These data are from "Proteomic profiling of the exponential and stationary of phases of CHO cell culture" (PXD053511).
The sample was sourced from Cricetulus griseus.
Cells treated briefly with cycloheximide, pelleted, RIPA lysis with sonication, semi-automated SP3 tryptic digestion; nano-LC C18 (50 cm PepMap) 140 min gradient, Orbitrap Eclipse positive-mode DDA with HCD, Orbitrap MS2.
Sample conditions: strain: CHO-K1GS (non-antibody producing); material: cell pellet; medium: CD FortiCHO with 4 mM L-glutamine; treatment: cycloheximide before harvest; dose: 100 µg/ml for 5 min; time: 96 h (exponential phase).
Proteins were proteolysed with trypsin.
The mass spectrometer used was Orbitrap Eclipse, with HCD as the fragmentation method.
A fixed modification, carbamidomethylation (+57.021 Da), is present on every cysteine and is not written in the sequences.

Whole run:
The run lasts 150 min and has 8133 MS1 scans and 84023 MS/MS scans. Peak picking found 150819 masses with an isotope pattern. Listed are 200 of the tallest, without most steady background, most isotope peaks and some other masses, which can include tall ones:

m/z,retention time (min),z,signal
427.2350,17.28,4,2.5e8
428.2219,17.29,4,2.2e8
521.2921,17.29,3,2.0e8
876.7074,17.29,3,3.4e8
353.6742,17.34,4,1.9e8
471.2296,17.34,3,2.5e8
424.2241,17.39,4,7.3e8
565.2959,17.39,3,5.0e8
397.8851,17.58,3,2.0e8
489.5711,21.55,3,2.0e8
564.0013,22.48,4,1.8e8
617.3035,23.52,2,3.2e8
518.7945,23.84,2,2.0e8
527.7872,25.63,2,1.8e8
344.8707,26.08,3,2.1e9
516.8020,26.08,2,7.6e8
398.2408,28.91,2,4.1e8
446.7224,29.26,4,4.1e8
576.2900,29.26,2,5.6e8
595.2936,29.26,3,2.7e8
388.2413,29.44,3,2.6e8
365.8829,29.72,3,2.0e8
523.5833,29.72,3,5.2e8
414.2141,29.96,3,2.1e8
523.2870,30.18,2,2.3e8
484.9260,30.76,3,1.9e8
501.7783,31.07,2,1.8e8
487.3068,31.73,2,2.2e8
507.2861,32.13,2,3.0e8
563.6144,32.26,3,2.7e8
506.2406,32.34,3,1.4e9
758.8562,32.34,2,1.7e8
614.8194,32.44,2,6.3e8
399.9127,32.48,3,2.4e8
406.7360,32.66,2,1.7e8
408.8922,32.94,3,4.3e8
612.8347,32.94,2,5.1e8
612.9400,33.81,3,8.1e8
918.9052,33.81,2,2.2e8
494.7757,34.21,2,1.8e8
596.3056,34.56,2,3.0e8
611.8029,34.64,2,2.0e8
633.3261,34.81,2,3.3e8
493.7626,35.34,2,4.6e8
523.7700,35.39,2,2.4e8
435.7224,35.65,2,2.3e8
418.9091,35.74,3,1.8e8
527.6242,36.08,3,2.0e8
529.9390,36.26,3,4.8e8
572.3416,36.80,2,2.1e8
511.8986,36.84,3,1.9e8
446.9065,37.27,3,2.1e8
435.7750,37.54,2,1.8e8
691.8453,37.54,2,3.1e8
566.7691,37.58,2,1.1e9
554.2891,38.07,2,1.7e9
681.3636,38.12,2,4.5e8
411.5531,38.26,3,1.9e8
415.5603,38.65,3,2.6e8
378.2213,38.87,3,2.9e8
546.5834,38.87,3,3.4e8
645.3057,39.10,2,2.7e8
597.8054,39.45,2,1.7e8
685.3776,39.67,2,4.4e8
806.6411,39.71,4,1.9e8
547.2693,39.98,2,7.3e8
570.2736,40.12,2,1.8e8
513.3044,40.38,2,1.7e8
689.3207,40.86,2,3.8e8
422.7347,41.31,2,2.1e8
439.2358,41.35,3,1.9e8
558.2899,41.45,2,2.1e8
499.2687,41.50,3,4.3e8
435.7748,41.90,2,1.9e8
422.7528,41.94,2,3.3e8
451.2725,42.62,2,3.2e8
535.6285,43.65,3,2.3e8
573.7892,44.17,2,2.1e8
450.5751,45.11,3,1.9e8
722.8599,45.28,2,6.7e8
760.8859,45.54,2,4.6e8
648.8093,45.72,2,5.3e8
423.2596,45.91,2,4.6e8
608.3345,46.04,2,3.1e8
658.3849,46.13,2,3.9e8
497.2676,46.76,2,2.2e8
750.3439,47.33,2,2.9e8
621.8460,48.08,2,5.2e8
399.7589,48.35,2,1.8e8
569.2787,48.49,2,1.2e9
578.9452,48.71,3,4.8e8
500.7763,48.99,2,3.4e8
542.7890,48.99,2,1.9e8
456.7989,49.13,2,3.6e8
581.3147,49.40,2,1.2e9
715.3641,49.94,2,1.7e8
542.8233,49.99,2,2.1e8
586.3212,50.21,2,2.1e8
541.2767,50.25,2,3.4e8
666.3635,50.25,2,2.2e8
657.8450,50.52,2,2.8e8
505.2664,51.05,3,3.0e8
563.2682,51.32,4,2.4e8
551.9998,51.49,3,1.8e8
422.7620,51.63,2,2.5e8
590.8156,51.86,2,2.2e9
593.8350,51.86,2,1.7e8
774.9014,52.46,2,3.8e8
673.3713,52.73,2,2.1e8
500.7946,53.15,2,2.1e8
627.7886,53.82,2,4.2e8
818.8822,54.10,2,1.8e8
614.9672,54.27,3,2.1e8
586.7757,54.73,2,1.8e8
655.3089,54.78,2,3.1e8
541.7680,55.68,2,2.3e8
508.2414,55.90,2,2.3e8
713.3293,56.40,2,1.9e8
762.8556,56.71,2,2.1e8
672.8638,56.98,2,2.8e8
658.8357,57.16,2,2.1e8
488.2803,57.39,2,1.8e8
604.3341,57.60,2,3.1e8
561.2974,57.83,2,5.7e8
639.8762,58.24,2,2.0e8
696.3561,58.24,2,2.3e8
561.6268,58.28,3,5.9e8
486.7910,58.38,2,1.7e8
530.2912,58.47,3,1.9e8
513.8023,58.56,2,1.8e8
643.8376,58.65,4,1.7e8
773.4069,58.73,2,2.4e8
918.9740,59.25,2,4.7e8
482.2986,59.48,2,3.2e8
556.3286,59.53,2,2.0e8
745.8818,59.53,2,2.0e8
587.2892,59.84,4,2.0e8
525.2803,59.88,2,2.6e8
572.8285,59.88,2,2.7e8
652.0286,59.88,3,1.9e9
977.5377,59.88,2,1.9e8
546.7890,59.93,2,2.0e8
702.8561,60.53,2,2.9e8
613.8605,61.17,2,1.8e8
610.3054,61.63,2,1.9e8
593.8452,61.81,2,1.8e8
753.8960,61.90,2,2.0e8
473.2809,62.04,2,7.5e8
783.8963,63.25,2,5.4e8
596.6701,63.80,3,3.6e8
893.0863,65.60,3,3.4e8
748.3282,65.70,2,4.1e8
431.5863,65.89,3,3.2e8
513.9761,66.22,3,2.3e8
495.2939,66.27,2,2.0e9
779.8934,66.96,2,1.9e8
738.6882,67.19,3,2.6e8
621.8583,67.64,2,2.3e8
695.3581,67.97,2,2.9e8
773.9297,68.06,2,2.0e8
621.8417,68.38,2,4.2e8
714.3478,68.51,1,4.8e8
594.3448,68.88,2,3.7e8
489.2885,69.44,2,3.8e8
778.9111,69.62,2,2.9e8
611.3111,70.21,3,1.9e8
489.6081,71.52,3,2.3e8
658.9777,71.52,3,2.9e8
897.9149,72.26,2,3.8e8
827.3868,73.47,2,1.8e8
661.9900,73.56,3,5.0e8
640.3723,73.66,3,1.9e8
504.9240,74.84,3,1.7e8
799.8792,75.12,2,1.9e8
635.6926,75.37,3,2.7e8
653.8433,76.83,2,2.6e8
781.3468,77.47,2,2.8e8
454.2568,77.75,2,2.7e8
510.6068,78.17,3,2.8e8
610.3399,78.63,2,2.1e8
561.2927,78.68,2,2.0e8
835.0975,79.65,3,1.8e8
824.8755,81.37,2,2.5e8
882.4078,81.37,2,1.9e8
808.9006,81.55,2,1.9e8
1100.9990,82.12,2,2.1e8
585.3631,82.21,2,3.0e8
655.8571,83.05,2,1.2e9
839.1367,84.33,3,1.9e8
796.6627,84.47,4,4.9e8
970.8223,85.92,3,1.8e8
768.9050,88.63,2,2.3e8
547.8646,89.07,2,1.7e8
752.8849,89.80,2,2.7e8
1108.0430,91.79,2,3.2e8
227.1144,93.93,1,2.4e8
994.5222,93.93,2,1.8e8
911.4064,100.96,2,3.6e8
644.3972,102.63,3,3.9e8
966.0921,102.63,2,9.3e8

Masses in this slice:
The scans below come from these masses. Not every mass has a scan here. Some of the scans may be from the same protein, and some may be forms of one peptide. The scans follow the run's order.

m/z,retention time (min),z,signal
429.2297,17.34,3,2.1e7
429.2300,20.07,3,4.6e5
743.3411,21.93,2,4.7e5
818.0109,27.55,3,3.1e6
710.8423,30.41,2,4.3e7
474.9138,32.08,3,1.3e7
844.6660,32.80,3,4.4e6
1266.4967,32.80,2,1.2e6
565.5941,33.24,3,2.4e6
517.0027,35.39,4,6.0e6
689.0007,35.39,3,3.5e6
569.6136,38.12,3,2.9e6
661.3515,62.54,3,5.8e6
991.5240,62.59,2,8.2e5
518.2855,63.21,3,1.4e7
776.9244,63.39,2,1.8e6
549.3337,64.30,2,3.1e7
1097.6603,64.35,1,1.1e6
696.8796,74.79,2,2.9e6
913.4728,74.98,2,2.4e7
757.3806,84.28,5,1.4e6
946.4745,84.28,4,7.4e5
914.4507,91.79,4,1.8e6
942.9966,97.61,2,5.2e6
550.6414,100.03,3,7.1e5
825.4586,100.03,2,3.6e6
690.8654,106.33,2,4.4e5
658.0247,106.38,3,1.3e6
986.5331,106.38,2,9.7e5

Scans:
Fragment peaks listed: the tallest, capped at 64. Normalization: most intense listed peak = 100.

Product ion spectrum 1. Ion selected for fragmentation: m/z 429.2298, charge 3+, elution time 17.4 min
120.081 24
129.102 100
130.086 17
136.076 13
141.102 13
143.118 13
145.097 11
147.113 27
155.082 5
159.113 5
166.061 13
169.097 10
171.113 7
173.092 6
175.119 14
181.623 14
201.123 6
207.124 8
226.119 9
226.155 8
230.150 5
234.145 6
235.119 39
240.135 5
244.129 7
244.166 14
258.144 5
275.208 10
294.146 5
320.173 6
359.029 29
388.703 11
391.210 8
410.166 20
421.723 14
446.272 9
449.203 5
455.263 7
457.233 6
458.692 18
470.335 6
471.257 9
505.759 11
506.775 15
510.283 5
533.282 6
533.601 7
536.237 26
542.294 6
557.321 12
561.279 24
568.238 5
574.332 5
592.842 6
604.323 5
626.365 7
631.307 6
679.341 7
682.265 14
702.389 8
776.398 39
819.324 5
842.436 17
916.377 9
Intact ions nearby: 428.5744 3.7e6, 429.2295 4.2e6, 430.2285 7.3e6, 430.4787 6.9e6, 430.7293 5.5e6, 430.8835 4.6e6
Assigned peaks:
120.081,F immonium
129.102,y1-H2O
130.086,y1-NH3
147.113,y1
234.145,y2
388.703,y7++
457.233,y8++
505.759,y9++
510.283,b4
561.279,b10-H2O++
679.341,y6
776.398,y7
Candidate: FKPHPSNMISK (very high, 99%)

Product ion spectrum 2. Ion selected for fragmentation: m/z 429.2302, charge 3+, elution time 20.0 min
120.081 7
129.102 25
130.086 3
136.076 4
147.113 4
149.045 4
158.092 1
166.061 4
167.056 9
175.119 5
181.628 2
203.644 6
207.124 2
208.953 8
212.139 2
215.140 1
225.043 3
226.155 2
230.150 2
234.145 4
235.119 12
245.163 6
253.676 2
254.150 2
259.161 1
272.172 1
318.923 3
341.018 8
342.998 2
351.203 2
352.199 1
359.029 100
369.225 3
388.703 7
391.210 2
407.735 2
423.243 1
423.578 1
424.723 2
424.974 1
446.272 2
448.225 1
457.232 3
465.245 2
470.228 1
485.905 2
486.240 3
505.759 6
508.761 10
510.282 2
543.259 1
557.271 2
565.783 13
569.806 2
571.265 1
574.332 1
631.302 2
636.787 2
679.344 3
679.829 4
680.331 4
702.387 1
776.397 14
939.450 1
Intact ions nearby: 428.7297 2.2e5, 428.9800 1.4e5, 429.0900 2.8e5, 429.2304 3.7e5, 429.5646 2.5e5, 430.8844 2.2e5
Same precursor as scan 1, but 3 min later. The peaks in common include that scan's b4, y1, y2, y6, y7, y7++, y8++ and y9++.
Assigned peaks:
120.081,F immonium
129.102,y1-H2O
130.086,y1-NH3
147.113,y1
234.145,y2
388.703,y7++
448.225,y8-H2O++
457.232,y8++
470.228,b8++
505.759,y9++
510.282,b4
569.806,y10++
679.344,y6
776.397,y7
939.450,b8
Candidate: FKPHPSNMISK (very high, 99%)

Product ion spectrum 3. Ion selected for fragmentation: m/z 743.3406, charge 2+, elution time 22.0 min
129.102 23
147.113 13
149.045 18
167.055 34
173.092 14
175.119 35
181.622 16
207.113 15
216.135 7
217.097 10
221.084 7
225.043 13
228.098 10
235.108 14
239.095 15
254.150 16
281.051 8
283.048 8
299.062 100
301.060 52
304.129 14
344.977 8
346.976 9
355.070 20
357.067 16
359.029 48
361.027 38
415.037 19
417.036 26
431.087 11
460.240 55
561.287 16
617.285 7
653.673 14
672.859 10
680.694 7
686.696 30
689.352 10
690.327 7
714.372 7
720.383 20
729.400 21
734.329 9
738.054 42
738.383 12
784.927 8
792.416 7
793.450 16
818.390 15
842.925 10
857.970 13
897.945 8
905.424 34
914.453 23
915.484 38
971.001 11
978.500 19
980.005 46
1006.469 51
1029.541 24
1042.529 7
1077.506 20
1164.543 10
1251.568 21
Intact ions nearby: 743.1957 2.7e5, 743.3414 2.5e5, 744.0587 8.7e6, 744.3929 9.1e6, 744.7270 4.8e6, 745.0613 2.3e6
Assigned peaks:
129.102,y1-H2O
147.113,y1
207.113,a2
217.097,b2-H2O
235.108,b2
304.129,b3-H2O
460.240,y4
561.287,y5
617.285,y12-H2O++
690.327,y6
734.329,precursor-H2O++
818.390,y7
905.424,y8
1006.469,y9
1077.506,y10
1164.543,y11
1251.568,y12
Candidate: FSSSATSQETPSEK (very high, 99%)

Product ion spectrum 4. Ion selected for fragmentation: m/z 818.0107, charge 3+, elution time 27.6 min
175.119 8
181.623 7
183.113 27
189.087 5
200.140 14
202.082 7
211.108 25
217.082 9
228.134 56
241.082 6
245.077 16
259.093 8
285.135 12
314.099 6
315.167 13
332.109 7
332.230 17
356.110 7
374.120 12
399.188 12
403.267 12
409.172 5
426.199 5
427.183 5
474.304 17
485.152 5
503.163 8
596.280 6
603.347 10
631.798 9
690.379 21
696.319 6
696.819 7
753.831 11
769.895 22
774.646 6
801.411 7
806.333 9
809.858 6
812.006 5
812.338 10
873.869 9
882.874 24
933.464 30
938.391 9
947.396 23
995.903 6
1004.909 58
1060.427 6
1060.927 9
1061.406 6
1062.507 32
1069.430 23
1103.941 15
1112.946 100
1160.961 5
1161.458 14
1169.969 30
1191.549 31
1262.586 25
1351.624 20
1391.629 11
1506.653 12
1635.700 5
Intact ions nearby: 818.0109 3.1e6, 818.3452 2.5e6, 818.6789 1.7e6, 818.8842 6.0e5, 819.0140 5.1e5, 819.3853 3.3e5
Assigned peaks:
189.087,int. SE-CO
200.140,a2
202.082,int. NS
211.108,b2-NH3
217.082,int. SE
228.134,b2
241.082,int. EE-H2O
245.077,int. ED
259.093,int. EE
314.099,int. SED-H2O
315.167,b3
332.109,int. SED
332.230,y3
356.110,int. EDE-H2O
374.120,int. EDE
403.267,y4
426.199,b4-H2O
427.183,b4-NH3
474.304,y5
503.163,int. EDEE
596.280,y11++
603.347,y6
631.798,y12++
690.379,y7
696.319,y13++
696.819,y13++ isotope
753.831,y14++
801.411,y8-NH3
812.006,precursor-H2O+++
812.338,precursor-NH3+++
873.869,y16-H2O++
882.874,y16++
933.464,y9
938.391,y17-H2O++
947.396,y17++
995.903,y18-H2O++
1004.909,y18++
1060.427,y19-H2O++
1060.927,y19-NH3++
1062.507,y10
1069.430,y19++
1103.941,y20-H2O++
1112.946,y20++
1160.961,y21-H2O++
1161.458,y21-NH3++
1169.969,y21++
1191.549,y11
1262.586,y12
1391.629,y13
1506.653,y14
1635.700,y15
Candidate: LNSEDEEEDEAEEDQSEAAGKK (very high, 99%)

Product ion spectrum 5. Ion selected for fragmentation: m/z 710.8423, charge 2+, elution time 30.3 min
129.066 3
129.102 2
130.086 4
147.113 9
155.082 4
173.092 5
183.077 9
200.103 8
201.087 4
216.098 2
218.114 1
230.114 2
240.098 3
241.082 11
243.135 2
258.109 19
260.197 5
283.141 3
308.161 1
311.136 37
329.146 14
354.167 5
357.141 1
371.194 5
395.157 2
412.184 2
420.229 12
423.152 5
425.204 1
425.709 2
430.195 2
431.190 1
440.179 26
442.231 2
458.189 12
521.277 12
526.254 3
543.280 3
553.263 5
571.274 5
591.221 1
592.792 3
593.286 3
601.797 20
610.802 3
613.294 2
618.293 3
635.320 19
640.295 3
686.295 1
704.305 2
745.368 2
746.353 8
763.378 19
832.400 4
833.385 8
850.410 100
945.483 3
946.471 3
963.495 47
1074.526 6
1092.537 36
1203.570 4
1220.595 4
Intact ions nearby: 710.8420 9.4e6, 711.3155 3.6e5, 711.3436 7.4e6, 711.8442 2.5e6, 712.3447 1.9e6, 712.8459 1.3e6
Assigned peaks:
129.102,y1-H2O
130.086,y1-NH3
147.113,y1
173.092,a2
183.077,b2-H2O
200.103,int. AQ
201.087,b2
216.098,int. SQ
230.114,int. QE-CO
240.098,int. QE-H2O
243.135,int. EL
258.109,int. QE
260.197,y2
311.136,b3-H2O
329.146,b3
371.194,int. QEL
420.229,y3
425.709,y7++
430.195,a4
431.190,int. SQNT
440.179,b4-H2O
442.231,int. AQEL
458.189,b4
521.277,y4
543.280,a5
553.263,b5-H2O
571.274,b5
601.797,y10-H2O++
610.802,y10++
618.293,y5-NH3
635.320,y5
640.295,b6-H2O
745.368,y6-H2O
746.353,y6-NH3
763.378,y6
832.400,y7-H2O
833.385,y7-NH3
850.410,y7
945.483,y8-H2O
946.471,y8-NH3
963.495,y8
1074.526,y9-H2O
1092.537,y9
1203.570,y10-NH3
1220.595,y10
Candidate: EAQELSQNTCIK (very high, 99%)

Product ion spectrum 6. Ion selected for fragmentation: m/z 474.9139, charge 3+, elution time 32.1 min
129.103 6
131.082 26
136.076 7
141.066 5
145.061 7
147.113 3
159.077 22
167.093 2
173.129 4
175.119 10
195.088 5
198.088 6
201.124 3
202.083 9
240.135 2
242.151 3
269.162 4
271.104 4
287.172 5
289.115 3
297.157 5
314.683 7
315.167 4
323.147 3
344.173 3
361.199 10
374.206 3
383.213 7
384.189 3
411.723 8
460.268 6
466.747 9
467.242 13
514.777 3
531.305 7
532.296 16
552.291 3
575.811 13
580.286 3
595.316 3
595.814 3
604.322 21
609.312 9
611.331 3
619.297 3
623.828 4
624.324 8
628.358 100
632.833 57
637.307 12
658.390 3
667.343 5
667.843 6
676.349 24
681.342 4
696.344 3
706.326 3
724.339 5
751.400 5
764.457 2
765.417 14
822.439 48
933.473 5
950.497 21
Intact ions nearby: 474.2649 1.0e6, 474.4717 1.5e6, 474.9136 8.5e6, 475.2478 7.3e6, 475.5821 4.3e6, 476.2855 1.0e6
Assigned peaks:
131.082,a2
141.066,b2-H2O
145.061,int. SG
159.077,b2
167.093,int. GH-CO
173.129,int. SL-CO
175.119,y1
195.088,int. GH
198.088,b3-H2O
201.124,int. SL
202.083,int. SGG
242.151,int. LQ
289.115,int. SGGS
314.683,y5++
315.167,int. GGSL
323.147,int. QGH
344.173,y2-NH3
361.199,y2
383.213,y6++
411.723,y7++
460.268,y3
467.242,y8-NH3++
531.305,y4
532.296,y9++
575.811,y10++
595.316,y11-H2O++
595.814,y11-NH3++
604.322,y11++
611.331,y5-NH3
623.828,y12-H2O++
624.324,y12-NH3++
628.358,y5
632.833,y12++
667.343,y13-H2O++
667.843,y13-H2O++ isotope
676.349,y13++
765.417,y6
822.439,y7
933.473,y8-NH3
950.497,y8
Candidate: ASGGSLQGHPAVWR (very high, 99%)

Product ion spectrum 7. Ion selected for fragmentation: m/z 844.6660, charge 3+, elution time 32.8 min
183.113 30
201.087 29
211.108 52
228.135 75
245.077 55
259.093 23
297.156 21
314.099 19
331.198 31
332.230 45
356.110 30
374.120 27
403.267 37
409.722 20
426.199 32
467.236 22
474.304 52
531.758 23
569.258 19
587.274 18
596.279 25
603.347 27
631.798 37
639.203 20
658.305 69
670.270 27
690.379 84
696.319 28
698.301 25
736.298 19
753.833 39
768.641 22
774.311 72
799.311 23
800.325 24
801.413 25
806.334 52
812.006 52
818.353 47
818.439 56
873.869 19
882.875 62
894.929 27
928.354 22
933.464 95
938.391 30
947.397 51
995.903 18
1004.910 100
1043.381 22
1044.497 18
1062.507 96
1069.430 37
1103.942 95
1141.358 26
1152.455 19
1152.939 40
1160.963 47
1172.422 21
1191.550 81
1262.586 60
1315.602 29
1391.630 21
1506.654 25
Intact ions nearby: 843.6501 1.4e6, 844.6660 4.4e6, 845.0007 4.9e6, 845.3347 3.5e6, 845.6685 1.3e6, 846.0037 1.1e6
Compared with scan 4, this peptide measures about 79.97 Da heavier. The peaks in common include that scan's y13, y13++, y14, y14++, y16++, y17++, y18++ and y19++. Moved by the same mass, divided by the ion's charge: that scan's y20++ to 1152.939.
Assigned peaks:
201.087,int. EA
211.108,b2-NH3
228.135,b2
245.077,int. ED
259.093,int. EE
297.156,b3-H3PO4
332.230,y3
356.110,int. EDE-H2O
374.120,int. EDE
403.267,y4
409.722,y8++
426.199,b4-H3PO4
467.236,y9++
474.304,y5
531.758,y10++
587.274,y11-H2O++
596.279,y11++
603.347,y6
631.798,y12++
639.203,b5
670.270,b6-H3PO4
690.379,y7
696.319,y13++
753.833,y14++
799.311,b7-H3PO4
801.413,y8-NH3
812.006,precursor-H3PO4+++
818.353,y15++
818.439,y8
873.869,y16-H2O++
882.875,y16++
928.354,b8-H3PO4
933.464,y9
938.391,y17-H2O++
947.397,y17++
995.903,y18-H2O++
1004.910,y18++
1043.381,b9-H3PO4
1044.497,y10-H2O
1062.507,y10
1069.430,y19++
1103.942,y20-H3PO4++
1141.358,b9
1152.939,y20++
1160.963,y21-H3PO4++
1172.422,b10-H3PO4
1191.550,y11
1262.586,y12
1391.630,y13
1506.654,y14
Candidate: LNS[Phospho]EDEEEDEAEEDQSEAAGKK (very high, 98%)

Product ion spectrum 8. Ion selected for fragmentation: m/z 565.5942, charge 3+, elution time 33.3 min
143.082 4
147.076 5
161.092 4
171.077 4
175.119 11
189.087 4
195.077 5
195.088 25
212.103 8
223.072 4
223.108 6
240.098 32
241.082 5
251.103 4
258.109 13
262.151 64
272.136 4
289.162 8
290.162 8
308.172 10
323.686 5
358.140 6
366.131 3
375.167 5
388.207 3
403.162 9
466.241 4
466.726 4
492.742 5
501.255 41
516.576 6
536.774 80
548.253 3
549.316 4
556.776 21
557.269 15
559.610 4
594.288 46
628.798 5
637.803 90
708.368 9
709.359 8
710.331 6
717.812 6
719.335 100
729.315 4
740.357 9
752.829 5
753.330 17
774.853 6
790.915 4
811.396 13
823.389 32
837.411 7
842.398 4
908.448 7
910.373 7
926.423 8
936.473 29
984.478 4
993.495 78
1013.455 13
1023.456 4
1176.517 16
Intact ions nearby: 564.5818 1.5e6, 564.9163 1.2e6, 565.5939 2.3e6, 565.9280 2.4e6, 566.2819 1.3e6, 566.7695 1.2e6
Assigned peaks:
175.119,y1
223.108,int. YS-CO
240.098,b2-H2O
241.082,b2-NH3
251.103,int. YS
258.109,b2
262.151,y2
272.136,int. RD
323.686,y5++
366.131,int. YSD
388.207,y6++
403.162,b3-H2O
492.742,y8-NH3++
501.255,y8++
536.774,y9++
594.288,y10++
628.798,y11-H2O++
637.803,y11++
710.331,y12-H2O++
719.335,y12++
740.357,int. PEEIRD
774.853,y13-NH3++
984.478,y8-NH3
Candidate: EQYSDAPEEIRDSR (very high, 99%)
Probable second peptide in the scan: HGINCFINR, 2+, precursor 565.78. Ions: b2 195.088, y2 289.162, b3 308.172, y4 549.316, b6 729.315, y6 823.389, b7 842.398, y7 936.473, y8 993.495

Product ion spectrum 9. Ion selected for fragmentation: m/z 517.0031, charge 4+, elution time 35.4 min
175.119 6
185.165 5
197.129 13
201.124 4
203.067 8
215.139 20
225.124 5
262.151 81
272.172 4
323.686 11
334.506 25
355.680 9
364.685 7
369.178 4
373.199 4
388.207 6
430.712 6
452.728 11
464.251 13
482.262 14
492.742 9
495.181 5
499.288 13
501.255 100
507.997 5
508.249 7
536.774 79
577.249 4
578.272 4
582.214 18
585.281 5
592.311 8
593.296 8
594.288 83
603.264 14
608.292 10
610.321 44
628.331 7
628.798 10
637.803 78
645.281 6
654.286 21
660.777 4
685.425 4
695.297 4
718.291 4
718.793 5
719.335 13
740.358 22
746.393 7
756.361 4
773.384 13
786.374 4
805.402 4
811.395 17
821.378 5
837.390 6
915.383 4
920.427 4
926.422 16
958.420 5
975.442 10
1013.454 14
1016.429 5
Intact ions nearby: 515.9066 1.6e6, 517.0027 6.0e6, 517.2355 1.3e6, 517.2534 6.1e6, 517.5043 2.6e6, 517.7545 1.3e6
Relative to scan 8, this peptide measures about 370.22 Da heavier. Recurring here: that scan's y2, y5++, y6++, y8++, y9++, y10++, y11++ and y12++. Shifted by that mass: scan 8's b2 to 628.331 (b5 here).
Assigned peaks:
175.119,y1
203.067,int. SD
215.139,a2
225.124,b2-H2O
262.151,y2
323.686,y5++
334.506,y8+++
388.207,y6++
430.712,b7-H2O++
452.728,y7++
482.262,b4-H2O
492.742,y8-NH3++
499.288,int. LKEQ
501.255,y8++
536.774,y9++
585.281,y10-H2O++
594.288,y10++
608.292,y15+++
610.321,b5-H2O
628.331,b5
628.798,y11-H2O++
637.803,y11++
719.335,y12++
740.358,int. PEEIRD
773.384,b6-H2O
975.442,b8-H2O
Candidate: ELKEQYSDAPEEIRDSR (very high, 99%)
Probable second peptide in the scan: ELPGHTGYLSCCR, 3+, precursor 517.24. Ions: y3 495.181, y4 582.214, y5 695.297, y7 915.383, y8 1016.429

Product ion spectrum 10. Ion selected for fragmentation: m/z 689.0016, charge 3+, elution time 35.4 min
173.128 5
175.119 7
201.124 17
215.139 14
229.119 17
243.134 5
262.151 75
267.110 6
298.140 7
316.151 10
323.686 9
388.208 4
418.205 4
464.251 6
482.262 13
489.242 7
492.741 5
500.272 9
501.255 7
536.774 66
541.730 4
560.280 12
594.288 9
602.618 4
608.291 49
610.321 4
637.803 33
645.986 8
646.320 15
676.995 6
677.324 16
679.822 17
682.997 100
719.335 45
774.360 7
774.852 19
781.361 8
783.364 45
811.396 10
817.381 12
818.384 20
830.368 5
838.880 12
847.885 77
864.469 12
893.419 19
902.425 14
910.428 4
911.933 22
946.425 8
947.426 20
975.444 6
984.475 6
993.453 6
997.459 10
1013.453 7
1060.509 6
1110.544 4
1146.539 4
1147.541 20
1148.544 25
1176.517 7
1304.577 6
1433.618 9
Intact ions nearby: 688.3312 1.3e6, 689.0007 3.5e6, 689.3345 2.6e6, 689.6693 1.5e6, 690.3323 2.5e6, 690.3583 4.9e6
Same neutral mass as scan 9, in a different charge state and at about the same time. Shared peaks include that scan's y5++, y6++, y8++, y9++, y10++, y11++, y12++ and y15+++.
Assigned peaks:
175.119,y1
215.139,a2
243.134,b2
262.151,y2
298.140,int. APE
323.686,y5++
388.208,y6++
482.262,b4-H2O
492.741,y8-NH3++
500.272,b4
501.255,y8++
536.774,y9++
594.288,y10++
608.291,y15+++
610.321,b5-H2O
637.803,y11++
645.986,y16+++
646.320,y16+++ isotope
682.997,precursor-H2O+++
719.335,y12++
774.360,b6-NH3
774.852,y13-NH3++
783.364,y13++
838.880,y14-H2O++
847.885,y14++
893.419,b15-H2O++
902.425,b15++
911.933,y15++
975.444,b8-H2O
984.475,y8-NH3
993.453,b8
Candidate: ELKEQYSDAPEEIRDSR (very high, 99%)
Probable second peptide in the scan: VESLEQEAANER, 2+, precursor 687.83. Ions: b2 229.119, b3 316.151, y3 418.205, y4 489.242, y5 560.280, y7 817.381, y8 946.425, y10 1146.539

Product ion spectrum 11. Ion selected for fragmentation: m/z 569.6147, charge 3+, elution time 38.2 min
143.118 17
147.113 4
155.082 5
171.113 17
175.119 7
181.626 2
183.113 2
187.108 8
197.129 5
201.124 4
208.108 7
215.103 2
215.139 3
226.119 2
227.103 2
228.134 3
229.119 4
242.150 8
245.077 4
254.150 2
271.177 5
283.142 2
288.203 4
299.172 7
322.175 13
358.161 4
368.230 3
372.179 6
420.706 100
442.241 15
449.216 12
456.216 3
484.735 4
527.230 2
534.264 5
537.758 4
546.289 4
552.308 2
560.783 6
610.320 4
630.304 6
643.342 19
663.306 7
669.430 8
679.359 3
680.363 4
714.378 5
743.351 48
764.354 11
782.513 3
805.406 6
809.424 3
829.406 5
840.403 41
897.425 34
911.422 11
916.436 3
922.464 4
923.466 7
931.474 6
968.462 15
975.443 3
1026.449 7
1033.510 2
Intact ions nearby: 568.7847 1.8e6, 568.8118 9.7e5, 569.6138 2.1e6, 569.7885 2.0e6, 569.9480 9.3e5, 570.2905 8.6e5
Assigned peaks:
175.119,y1
215.139,a2
271.177,y2-NH3
288.203,y2
322.175,y5++
546.289,y4
610.320,b5-H2O
643.342,y5
714.378,y6
829.406,y7
916.436,y8
975.443,b8-H2O
Candidate: ELKEQYSDAPEEIR (high, 90%)

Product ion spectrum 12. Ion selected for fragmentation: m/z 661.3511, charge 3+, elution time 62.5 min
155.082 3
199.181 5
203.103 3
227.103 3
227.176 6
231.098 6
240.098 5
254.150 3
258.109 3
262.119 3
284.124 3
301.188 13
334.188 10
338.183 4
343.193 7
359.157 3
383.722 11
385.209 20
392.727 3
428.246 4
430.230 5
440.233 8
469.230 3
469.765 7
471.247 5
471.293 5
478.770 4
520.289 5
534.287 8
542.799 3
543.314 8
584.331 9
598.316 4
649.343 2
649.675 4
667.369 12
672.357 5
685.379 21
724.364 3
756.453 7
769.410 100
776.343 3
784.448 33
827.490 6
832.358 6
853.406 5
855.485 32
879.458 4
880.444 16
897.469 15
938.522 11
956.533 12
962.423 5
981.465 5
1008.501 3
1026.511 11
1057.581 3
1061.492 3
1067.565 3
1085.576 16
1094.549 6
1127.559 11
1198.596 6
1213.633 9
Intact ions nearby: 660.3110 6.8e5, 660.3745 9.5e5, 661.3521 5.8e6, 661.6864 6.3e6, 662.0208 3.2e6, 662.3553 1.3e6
Assigned peaks:
155.082,int. GP
203.103,int. TE-CO
227.103,int. PE
231.098,int. TE
240.098,int. EQ-H2O
258.109,int. EQ
284.124,int. EGP
301.188,y3
334.188,b5-H2O++
359.157,int. TEQ
383.722,b6-H2O++
385.209,y7++
392.727,b6++
428.246,b7++
430.230,y4
440.233,y8-H2O++
469.230,int. PELE
469.765,b8-H2O++
471.247,b3
478.770,b8++
534.287,b9-H2O++
543.314,y5
584.331,b4
598.316,b10-H2O++
649.343,y12++
667.369,b5-H2O
672.357,y6
685.379,b5
756.453,a6
769.410,y7
784.448,b6
827.490,a7
855.485,b7
879.458,y8-H2O
880.444,y8-NH3
897.469,y8
938.522,b8-H2O
956.533,b8
1008.501,y9-H2O
1026.511,y9
1057.581,a9
1067.565,b9-H2O
1085.576,b9
1127.559,y10
1198.596,y11
1213.633,b10
Candidate: RWQLTVATEQPELEGPK (very high, 99%)
Probable second peptide in the scan: IIIQESALDYR, 2+, precursor 660.86. Ions: b2 227.176, y2 338.183, y6 724.364, y7 853.406, y8 981.465, y9 1094.549

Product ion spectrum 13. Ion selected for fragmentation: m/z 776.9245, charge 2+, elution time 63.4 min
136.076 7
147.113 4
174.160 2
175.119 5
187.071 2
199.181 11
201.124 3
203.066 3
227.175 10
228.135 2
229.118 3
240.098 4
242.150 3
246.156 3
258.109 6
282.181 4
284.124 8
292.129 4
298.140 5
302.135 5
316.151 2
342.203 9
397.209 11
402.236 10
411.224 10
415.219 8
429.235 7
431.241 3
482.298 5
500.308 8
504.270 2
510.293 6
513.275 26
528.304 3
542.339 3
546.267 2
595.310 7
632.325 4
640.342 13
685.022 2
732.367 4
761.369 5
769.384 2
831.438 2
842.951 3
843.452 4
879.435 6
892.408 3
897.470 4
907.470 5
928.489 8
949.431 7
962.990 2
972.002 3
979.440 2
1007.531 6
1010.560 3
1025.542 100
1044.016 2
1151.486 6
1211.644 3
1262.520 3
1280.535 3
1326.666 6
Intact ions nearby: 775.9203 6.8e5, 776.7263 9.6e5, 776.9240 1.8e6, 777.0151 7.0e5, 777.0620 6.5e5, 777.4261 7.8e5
Assigned peaks:
147.113,y1
199.181,a2
201.124,int. LD-CO
203.066,int. DS
227.175,b2
229.118,int. LD
284.124,int. DSV-H2O
298.140,int. LDS-H2O
302.135,int. DSV
316.151,int. LDS
342.203,b3
411.224,b4-H2O
415.219,int. LDSV
429.235,b4
431.241,y3
500.308,a5
504.270,y9-H2O++
510.293,b5-H2O
513.275,y9++
528.304,b5
546.267,y4
595.310,int. PPTAID
831.438,y7
928.489,y8
1007.531,y9-H2O
1025.542,y9
1211.644,y11
1326.666,y12
Candidate: LLDSVPPTAIDHFK (very high, 99%)
Probable second peptide in the scan: AGEQQEMTSLELLKEPPGAGNK, 3+, precursor 776.39. Ions: b3 258.109, y7 640.342, y8 769.384, y10 1010.560

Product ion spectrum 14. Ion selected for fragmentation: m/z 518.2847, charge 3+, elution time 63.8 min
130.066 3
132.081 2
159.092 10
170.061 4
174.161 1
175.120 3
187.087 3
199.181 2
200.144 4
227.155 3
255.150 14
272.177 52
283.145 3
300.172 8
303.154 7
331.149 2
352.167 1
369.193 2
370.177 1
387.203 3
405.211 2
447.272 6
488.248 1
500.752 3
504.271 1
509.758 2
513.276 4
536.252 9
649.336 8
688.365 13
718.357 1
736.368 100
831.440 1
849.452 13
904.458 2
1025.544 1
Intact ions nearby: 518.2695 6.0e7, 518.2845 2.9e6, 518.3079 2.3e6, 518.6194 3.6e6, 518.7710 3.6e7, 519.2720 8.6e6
Same neutral mass as scan 13, at another charge and at about the same time. Shared peaks include that scan's y7, y9 and y9++.
Assigned peaks:
199.181,a2
504.271,y9-H2O++
513.276,y9++
831.440,y7
1025.544,y9
Candidate: LLDSVPPTAIDHFK (low, 60%)
Probable second peptide in the scan: WISIMTER, 2+, precursor 518.27. Ions: y1 175.120, b2 300.172, b3 387.203, y3 405.211, y4 536.252, y5 649.336, y6 736.368, y7 849.452

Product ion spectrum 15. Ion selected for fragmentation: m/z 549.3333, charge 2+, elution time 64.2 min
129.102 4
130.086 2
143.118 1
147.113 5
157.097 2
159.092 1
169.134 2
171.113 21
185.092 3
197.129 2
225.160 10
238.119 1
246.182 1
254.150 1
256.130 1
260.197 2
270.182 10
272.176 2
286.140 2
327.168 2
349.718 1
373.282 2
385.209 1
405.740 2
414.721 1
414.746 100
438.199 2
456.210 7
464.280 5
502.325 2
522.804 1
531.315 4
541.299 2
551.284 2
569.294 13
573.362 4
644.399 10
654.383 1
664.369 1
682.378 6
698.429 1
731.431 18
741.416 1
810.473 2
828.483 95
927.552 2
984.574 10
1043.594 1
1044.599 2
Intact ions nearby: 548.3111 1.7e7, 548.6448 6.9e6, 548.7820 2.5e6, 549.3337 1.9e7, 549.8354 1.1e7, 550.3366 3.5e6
Assigned peaks:
129.102,y1-H2O
130.086,y1-NH3
143.118,a2
147.113,y1
157.097,int. GV
169.134,int. VP-CO
171.113,b2
185.092,int. PS
197.129,int. VP
238.119,int. PSA-H2O
254.150,int. GVP
256.130,int. PSA
260.197,y2
270.182,b3
327.168,int. PSAA
373.282,y3
385.209,int. AAEI
405.740,y8-H2O++
414.746,y8++
456.210,int. PSAAE
464.280,y9++
502.325,y4
569.294,int. PSAAEI
573.362,y5
644.399,y6
731.431,y7
810.473,y8-H2O
828.483,y8
927.552,y9
984.574,y10
Candidate: IGVPSAAEIIK (very high, 99%)

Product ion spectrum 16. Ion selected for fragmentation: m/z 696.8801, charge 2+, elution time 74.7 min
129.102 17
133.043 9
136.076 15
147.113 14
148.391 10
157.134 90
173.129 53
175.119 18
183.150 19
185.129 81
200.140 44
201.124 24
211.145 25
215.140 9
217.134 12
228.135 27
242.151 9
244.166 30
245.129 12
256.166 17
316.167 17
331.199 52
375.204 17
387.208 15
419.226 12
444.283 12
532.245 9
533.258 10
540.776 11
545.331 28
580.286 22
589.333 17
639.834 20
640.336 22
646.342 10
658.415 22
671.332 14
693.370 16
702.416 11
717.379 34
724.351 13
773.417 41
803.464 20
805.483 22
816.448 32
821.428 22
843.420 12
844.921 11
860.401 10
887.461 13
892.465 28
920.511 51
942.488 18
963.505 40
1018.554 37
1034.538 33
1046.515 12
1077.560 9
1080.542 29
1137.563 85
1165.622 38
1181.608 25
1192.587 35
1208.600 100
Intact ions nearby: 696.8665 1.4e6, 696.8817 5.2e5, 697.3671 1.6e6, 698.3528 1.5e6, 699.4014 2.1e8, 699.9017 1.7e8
Assigned peaks:
129.102,y1-H2O
147.113,y1
200.140,a2
228.135,b2
375.204,b3
419.226,y4
589.333,y6
702.416,y7
803.464,y8
1018.554,y10
1165.622,y11
Candidate: NLFSQTLGLGSQK (very high, 98%)
Probable second peptide in the scan: LPFAAAQIGNSFR, 2+, precursor 696.38. Ions: y1 175.119, b2 211.145, y5 580.286, y6 693.370, y7 821.428, y8 892.465, y9 963.505, y10 1034.538, y11 1181.608

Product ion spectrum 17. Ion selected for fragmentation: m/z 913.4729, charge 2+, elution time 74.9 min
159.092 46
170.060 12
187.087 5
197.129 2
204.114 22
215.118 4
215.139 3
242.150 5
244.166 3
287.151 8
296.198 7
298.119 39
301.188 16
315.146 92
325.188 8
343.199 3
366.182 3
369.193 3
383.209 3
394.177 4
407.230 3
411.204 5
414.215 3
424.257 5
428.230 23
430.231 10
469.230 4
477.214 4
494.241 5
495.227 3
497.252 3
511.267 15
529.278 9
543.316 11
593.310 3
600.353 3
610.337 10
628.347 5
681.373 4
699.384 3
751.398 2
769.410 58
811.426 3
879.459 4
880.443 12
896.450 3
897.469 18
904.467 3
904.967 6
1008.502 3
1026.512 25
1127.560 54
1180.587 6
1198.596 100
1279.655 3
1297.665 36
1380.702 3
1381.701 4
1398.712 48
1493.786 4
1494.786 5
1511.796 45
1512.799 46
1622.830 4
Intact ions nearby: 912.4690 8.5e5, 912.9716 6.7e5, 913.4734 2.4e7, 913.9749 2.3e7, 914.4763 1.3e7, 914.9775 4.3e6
Relative to scan 12, this peptide measures about 156.10 Da lighter. Recurring here: that scan's y3, y4, y5, y7, y8, y9, y10 and y11. Shifted by that mass: that scan's b3 to 315.146 (b2 here), b4 to 428.230 (b3 here), b5 to 529.278 (b4 here), b6 to 628.347 (b5 here), b7 to 699.384 (b6 here).
Assigned peaks:
159.092,W immonium
197.129,int. LT-H2O
215.139,int. LT
242.150,int. QL
244.166,y2
287.151,a2
298.119,b2-NH3
301.188,y3
315.146,b2
325.188,int. QLT-H2O
343.199,int. QLT
411.204,b3-NH3
428.230,b3
430.231,y4
469.230,int. PELE
511.267,b4-H2O
529.278,b4
543.316,y5
600.353,a5
610.337,b5-H2O
628.347,b5
681.373,b6-H2O
699.384,b6
751.398,y7-H2O
769.410,y7
811.426,y15-H2O++
879.459,y8-H2O
880.443,y8-NH3
897.469,y8
904.467,precursor-H2O++
904.967,precursor-NH3++
1008.502,y9-H2O
1026.512,y9
1127.560,y10
1180.587,y11-H2O
1198.596,y11
1279.655,y12-H2O
1297.665,y12
1380.702,y13-H2O
1381.701,y13-H2O isotope
1398.712,y13
1493.786,y14-H2O
1494.786,y14-H2O isotope
1511.796,y14
1512.799,y14 isotope
1622.830,y15-NH3
Candidate: WQLTVATEQPELEGPK (very high, 99%)

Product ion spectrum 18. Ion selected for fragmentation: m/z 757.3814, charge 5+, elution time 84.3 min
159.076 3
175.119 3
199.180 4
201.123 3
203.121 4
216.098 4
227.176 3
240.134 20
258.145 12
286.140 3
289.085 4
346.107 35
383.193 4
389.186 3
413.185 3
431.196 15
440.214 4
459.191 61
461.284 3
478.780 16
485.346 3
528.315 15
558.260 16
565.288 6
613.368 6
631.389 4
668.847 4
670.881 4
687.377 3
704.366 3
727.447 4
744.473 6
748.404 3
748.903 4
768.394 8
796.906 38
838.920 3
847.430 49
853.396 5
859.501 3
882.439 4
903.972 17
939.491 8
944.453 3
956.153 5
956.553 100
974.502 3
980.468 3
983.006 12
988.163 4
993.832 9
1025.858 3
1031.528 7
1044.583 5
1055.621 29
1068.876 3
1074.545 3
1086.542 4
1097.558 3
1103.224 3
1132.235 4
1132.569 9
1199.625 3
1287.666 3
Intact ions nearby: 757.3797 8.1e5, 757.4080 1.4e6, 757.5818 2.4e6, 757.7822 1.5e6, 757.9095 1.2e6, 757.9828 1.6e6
Assigned peaks:
159.076,b2
216.098,int. TGG
240.134,b3-H2O
258.145,b3
389.186,b4
485.346,y4
565.288,y16+++
668.847,y11++
704.366,y12++
727.447,y6
768.394,y14++
796.906,y15++
838.920,y16-NH3++
847.430,y16++
853.396,b16++
903.972,y17++
939.491,y18++
944.453,b18-H2O++
974.502,y19-NH3++
980.468,b19-NH3++
983.006,y19++
993.832,y28+++
1031.528,y29+++
1086.542,y9
1103.224,y31+++
1132.235,y32+++
1132.569,y32+++ isotope
1199.625,y10
Candidate: ASVMSSQLNSLTHFSDISALTGGAAHLDEDQNPIKK (very high, 99%)

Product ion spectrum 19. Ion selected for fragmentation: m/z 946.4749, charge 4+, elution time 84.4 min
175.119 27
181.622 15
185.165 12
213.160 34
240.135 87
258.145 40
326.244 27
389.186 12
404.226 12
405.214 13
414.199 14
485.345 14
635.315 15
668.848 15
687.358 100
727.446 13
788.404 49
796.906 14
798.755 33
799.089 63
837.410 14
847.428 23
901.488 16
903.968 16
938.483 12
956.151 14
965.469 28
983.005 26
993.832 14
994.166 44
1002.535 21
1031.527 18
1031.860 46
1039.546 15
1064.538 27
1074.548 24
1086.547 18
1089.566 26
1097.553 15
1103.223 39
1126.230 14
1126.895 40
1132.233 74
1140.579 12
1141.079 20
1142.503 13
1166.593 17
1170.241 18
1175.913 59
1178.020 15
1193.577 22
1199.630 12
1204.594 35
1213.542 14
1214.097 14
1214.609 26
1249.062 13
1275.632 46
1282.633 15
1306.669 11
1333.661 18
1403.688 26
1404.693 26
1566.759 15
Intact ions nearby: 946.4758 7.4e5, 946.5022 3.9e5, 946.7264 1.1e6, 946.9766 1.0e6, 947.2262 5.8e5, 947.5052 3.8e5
The same neutral mass as scan 18, at another charge and at about the same time. Recurring here: scan 18's y15++, y16++, y17++, y19++, y28+++, y29+++, y31+++ and y32+++.
Assigned peaks:
240.135,b3-H2O
258.145,b3
389.186,b4
485.345,y4
668.848,y11++
727.446,y6
796.906,y15++
847.428,y16++
903.968,y17++
983.005,y19++
993.832,y28+++
994.166,y28+++ isotope
1031.527,y29+++
1031.860,y29+++ isotope
1039.546,y20++
1086.547,y9
1103.223,y31+++
1132.233,y32+++
1140.579,y22++
1141.079,y22++ isotope
1175.913,y33+++
1199.630,y10
1282.633,y24++
Candidate: ASVMSSQLNSLTHFSDISALTGGAAHLDEDQNPIKK (very high, 99%)
Probable second peptide in the scan: GYSYDLEVQEAYDLAR, 2+, precursor 946.44. Ions: y1 175.119, y7 837.410, y8 965.469, y9 1064.538, y10 1193.577, y11 1306.669

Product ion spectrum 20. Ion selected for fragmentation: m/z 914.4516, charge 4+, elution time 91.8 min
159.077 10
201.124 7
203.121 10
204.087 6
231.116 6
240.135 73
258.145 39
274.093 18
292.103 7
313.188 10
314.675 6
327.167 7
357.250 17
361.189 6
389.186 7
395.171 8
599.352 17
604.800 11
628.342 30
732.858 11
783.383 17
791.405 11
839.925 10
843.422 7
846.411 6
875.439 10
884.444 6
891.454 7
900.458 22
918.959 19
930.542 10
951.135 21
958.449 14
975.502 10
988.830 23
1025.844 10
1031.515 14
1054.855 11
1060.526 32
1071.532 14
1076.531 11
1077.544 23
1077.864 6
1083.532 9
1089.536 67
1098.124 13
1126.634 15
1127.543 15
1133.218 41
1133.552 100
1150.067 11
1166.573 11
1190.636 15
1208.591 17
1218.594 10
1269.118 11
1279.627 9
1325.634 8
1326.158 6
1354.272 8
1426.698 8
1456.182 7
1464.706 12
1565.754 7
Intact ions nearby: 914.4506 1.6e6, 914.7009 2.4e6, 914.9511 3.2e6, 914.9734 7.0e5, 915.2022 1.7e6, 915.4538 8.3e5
Relative to scan 19, this peptide measures about 128.09 Da lighter. Shared peaks include scan 19's b3 and b4. Moved by the same mass, divided by the ion's charge: scan 19's y4 to 357.250 (y3 here), y6 to 599.352 (y5 here), y9 to 958.449 (y8 here), y10 to 1071.532 (y9 here), y11++ to 604.800 (y10++ here).
Assigned peaks:
159.077,b2
201.124,int. SL
203.121,int. VM-CO
231.116,int. VM
240.135,b3-H2O
258.145,b3
357.250,y3
361.189,a4
389.186,b4
599.352,y5
604.800,y10++
732.858,y14++
783.383,y15++
839.925,y16++
843.422,y7
846.411,y24+++
875.439,y17++
918.959,y18++
951.135,y27+++
958.449,y8
975.502,y19++
988.830,y28+++
1031.515,y29+++
1060.526,y30+++
1071.532,y9
1076.531,y21++
1089.536,y31+++
1133.218,y32+++
1133.552,y32+++ isotope
1150.067,y22++
1208.591,y10
1218.594,y23++
1269.118,y24++
1279.627,y11
1464.706,y14
1565.754,y15
Candidate: ASVMSSQLNSLTHFSDISALTGGAAHLDEDQNPIK (very high, 99%)

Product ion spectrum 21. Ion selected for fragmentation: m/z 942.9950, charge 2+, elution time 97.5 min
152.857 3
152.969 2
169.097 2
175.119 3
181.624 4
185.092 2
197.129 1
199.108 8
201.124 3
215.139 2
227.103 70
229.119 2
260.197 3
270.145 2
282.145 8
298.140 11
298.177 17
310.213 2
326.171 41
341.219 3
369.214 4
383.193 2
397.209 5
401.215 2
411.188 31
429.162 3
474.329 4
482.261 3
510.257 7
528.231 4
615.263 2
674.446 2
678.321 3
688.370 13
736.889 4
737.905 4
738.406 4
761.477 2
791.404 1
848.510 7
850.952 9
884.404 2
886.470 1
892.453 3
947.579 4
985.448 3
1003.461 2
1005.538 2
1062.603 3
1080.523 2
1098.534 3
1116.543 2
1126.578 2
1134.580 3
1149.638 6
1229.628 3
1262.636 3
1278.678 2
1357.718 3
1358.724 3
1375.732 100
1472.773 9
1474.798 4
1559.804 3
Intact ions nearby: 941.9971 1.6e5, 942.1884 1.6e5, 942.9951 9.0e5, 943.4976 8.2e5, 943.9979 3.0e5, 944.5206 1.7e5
Assigned peaks:
169.097,int. AP
185.092,b2
197.129,int. VP
199.108,int. PE-CO
201.124,int. SI
215.139,int. IT
227.103,int. PE
229.119,int. EV
260.197,y2
282.145,b3
298.140,int. APE
326.171,int. PEV
383.193,a4
397.209,int. APEV
411.188,b4
429.162,int. PESD
474.329,y4
482.261,a5
510.257,b5
528.231,int. PESDV
615.263,int. PESDVS
674.446,y6
688.370,y13++
737.905,y14++
738.406,y14++ isotope
761.477,y7
848.510,y8
850.952,y16++
886.470,y17++
947.579,y9
1062.603,y10
1149.638,y11
1278.678,y12
1357.718,y13-H2O
1358.724,y13-H2O isotope
1375.732,y13
1474.798,y14
Candidate: [Acetyl]-AAPEVPESDVSSSITLLK (very high, 99%)

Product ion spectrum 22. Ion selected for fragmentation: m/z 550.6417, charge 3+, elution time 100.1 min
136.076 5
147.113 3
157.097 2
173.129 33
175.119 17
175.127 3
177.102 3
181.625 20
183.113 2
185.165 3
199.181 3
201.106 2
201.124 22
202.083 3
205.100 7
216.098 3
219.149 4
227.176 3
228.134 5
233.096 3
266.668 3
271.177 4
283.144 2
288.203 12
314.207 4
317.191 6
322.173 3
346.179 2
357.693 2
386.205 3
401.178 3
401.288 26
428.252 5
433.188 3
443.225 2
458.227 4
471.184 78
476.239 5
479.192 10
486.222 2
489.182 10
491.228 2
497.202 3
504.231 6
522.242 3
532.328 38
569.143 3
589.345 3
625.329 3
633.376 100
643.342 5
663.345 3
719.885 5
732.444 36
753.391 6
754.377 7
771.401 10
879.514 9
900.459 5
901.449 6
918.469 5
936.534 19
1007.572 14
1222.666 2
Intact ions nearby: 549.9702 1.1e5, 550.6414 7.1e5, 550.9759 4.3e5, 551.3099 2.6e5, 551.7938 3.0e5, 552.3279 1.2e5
Assigned peaks:
173.129,a2
175.119,y1
183.113,b2-H2O
199.181,int. LI-CO
201.124,b2
202.083,int. NS
205.100,int. TM-CO
216.098,int. SQ
227.176,int. LI
228.134,int. IN
233.096,int. TM
266.668,y4++
271.177,y2-NH3
288.203,y2
314.207,b3
317.191,y5++
346.179,int. TMI
401.178,int. NSQA
401.288,y3
428.252,b4
443.225,int. INSQ
532.328,y4
625.329,b6-H2O
633.376,y5
643.342,b6
732.444,y6
753.391,b8-H2O
754.377,b8-NH3
771.401,b8
879.514,y7
900.459,b9-H2O
901.449,b9-NH3
918.469,b9
936.534,y8
1007.572,y9
1222.666,y11
Candidate: SLINSQAGFVTMILR (very high, 99%)

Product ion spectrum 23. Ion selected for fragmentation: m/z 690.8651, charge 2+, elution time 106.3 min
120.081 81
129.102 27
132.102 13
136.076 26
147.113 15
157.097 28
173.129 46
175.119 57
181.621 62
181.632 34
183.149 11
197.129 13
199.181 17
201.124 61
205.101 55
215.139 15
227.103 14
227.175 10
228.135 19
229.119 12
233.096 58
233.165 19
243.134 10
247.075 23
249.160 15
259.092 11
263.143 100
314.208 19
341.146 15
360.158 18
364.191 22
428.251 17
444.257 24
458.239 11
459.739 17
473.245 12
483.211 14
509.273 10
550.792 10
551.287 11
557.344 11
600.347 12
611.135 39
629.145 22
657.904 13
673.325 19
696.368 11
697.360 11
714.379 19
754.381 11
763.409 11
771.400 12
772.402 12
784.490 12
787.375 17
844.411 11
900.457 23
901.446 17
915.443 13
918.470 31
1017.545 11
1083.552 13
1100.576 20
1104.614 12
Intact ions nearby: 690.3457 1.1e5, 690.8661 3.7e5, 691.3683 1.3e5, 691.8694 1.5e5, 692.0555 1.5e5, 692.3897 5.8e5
Relative to scan 22, the neutral mass is about 269.19 Da lighter. Recurring here: scan 22's b2, b3, b4, b8 and b9. Shifted by that mass: that scan's y3 to 132.102 (y1 here), y4 to 263.143 (y2 here), y5 to 364.191 (y3 here).
Assigned peaks:
120.081,F immonium
132.102,y1
173.129,a2
201.124,b2
263.143,y2
314.208,b3
364.191,y3
428.251,b4
696.368,b7-H2O
714.379,b7
754.381,b8-NH3
771.400,b8
900.457,b9-H2O
901.446,b9-NH3
918.470,b9
1017.545,b10
1100.576,b11-H2O
Candidate: SLINSQAGFVTMI (very high, 99%)

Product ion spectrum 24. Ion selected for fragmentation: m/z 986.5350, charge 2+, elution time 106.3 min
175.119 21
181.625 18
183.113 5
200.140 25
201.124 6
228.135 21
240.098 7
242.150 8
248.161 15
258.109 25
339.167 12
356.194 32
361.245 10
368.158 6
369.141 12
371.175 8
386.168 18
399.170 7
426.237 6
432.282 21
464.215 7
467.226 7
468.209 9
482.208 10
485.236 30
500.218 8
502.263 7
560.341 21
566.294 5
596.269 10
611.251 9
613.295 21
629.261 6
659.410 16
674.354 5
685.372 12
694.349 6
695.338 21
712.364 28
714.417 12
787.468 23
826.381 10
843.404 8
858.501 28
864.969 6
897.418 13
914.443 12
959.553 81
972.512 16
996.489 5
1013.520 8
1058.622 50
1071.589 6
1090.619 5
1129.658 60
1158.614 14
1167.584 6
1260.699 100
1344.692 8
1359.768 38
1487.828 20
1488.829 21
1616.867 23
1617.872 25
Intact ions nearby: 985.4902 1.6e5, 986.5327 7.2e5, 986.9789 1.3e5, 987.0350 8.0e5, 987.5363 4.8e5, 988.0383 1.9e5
Assigned peaks:
183.113,int. VT-H2O
200.140,a2
201.124,int. VT
228.135,b2
240.098,int. QE-H2O
242.150,int. LQ
248.161,y2
258.109,int. QE
339.167,b3-NH3
356.194,b3
361.245,y3
368.158,int. QEQ-H2O
386.168,int. QEQ
432.282,y4
467.226,b4-H2O
468.209,b4-NH3
485.236,b4
560.341,y5
596.269,b5-NH3
613.295,b5
659.410,y6
694.349,b6-H2O
695.338,b6-NH3
712.364,b6
787.468,y7
826.381,b7-NH3
843.404,b7
858.501,y8
897.418,b8-NH3
914.443,b8
959.553,y9
996.489,b9-NH3
1058.622,y10
1129.658,y11
1167.584,b11-H2O
1260.699,y12
1359.768,y13
1487.828,y14
1488.829,y14 isotope
1616.867,y15
1617.872,y15 isotope
Candidate: NLQEQVMAVTAQVQALTK (very high, 99%)

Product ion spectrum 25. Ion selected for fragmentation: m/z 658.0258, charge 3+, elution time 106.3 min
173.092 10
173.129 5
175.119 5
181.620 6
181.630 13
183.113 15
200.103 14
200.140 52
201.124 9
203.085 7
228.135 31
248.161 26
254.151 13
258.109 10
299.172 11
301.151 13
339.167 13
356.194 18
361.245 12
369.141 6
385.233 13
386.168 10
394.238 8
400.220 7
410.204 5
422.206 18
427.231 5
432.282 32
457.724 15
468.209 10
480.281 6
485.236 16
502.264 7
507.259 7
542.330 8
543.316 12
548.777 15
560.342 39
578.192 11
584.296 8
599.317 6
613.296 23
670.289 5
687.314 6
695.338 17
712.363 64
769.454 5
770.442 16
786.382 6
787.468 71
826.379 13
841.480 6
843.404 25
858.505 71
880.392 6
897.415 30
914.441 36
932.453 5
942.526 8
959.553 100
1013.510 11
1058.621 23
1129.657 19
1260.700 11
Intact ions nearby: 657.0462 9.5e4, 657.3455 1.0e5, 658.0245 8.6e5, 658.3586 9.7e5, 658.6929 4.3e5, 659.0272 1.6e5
The same neutral mass as scan 24, in a different charge state and at about the same time. Shared peaks include scan 24's y4, y5, y7, y8, y9, y10, y11 and y12.
Assigned peaks:
173.092,int. TA
173.129,int. VT-CO
183.113,int. VT-H2O
200.103,int. AQ
200.140,a2
201.124,int. VT
203.085,int. MA
228.135,b2
248.161,y2
258.109,int. QE
299.172,int. AQV
301.151,int. TAQ
339.167,b3-NH3
356.194,b3
361.245,y3
385.233,y7-H2O++
386.168,int. QEQ
394.238,y7++
400.220,int. VTAQ
427.231,int. AQVQ
432.282,y4
468.209,b4-NH3
480.281,y9++
485.236,b4
542.330,y5-H2O
543.316,y5-NH3
560.342,y5
613.296,b5
695.338,b6-NH3
712.363,b6
769.454,y7-H2O
770.442,y7-NH3
787.468,y7
826.379,b7-NH3
841.480,y8-NH3
843.404,b7
858.505,y8
897.415,b8-NH3
914.441,b8
942.526,y9-NH3
959.553,y9
1013.510,b9
1058.621,y10
1129.657,y11
1260.700,y12
Candidate: NLQEQVMAVTAQVQALTK (very high, 99%)

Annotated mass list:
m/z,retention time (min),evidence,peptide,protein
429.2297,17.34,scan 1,FKPHPSNMISK,Ngdn
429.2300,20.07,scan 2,FKPHPSNMISK,Ngdn
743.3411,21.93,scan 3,FSSSATSQETPSEK,Fam210a
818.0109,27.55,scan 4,LNSEDEEEDEAEEDQSEAAGKK,Ngdn
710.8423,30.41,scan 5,EAQELSQNTCIK,Nucleolar RNA helicase 2 (A0A8C2MB35)
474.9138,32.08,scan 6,ASGGSLQGHPAVWR,Ngdn
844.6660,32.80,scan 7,LNS[Phospho]EDEEEDEAEEDQSEAAGKK,Ngdn
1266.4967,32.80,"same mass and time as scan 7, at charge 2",LNS[Phospho]EDEEEDEAEEDQSEAAGKK,Ngdn
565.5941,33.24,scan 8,EQYSDAPEEIRDSR,Ngdn
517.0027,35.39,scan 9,ELKEQYSDAPEEIRDSR,Ngdn
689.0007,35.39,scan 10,ELKEQYSDAPEEIRDSR,Ngdn
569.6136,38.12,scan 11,ELKEQYSDAPEEIR,Ngdn
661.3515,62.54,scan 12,RWQLTVATEQPELEGPK,Nucleolar RNA helicase 2 (A0A8C2MB35)
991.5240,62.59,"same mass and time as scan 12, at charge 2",RWQLTVATEQPELEGPK,Nucleolar RNA helicase 2 (A0A8C2MB35)
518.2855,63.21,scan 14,LLDSVPPTAIDHFK (uncertain),"Nucleolar RNA helicase 2 (A0A8C2MB35), if the peptide is right"
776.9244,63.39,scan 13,LLDSVPPTAIDHFK,Nucleolar RNA helicase 2 (A0A8C2MB35)
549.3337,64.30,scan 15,IGVPSAAEIIK,Nucleolar RNA helicase 2 (A0A8C2MB35)
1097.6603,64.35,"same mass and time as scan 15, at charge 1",IGVPSAAEIIK,Nucleolar RNA helicase 2 (A0A8C2MB35)
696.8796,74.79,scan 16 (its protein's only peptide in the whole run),NLFSQTLGLGSQK,Sirt2 (rests on one peptide)
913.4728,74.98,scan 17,WQLTVATEQPELEGPK,Nucleolar RNA helicase 2 (A0A8C2MB35)
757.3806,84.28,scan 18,ASVMSSQLNSLTHFSDISALTGGAAHLDEDQNPIKK,Ngdn
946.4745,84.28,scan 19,ASVMSSQLNSLTHFSDISALTGGAAHLDEDQNPIKK,Ngdn
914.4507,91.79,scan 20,ASVMSSQLNSLTHFSDISALTGGAAHLDEDQNPIK,Ngdn
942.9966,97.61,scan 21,[Acetyl]-AAPEVPESDVSSSITLLK,Ngdn
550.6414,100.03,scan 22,SLINSQAGFVTMILR,Nucleolar RNA helicase 2 (A0A8C2MB35)
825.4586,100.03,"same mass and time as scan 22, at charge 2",SLINSQAGFVTMILR,Nucleolar RNA helicase 2 (A0A8C2MB35)
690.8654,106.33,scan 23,SLINSQAGFVTMI,Nucleolar RNA helicase 2 (A0A8C2MB35)
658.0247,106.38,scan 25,NLQEQVMAVTAQVQALTK,Ngdn
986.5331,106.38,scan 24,NLQEQVMAVTAQVQALTK,Ngdn

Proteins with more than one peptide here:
- Scans 1, 2, 4, 6, 7, 8, 9, 10, 11, 18, 19, 20, 21, 24 and 25: 10 peptides of Neuroguidin (Ngdn, G3HDG3). These scans cover residues 2-37, 75-88, 130-162, 208-224 and 262-297 of its 315 residues.
- Scans 5, 12, 13, 15, 17, 22 and 23: 7 peptides of Nucleolar RNA helicase 2 (LOC100774208, A0A8C2MB35). These scans cover residues 445-456, 558-568, 577-590, 623-637 and 697-713 of its 772 residues. Scan 14 may belong here too.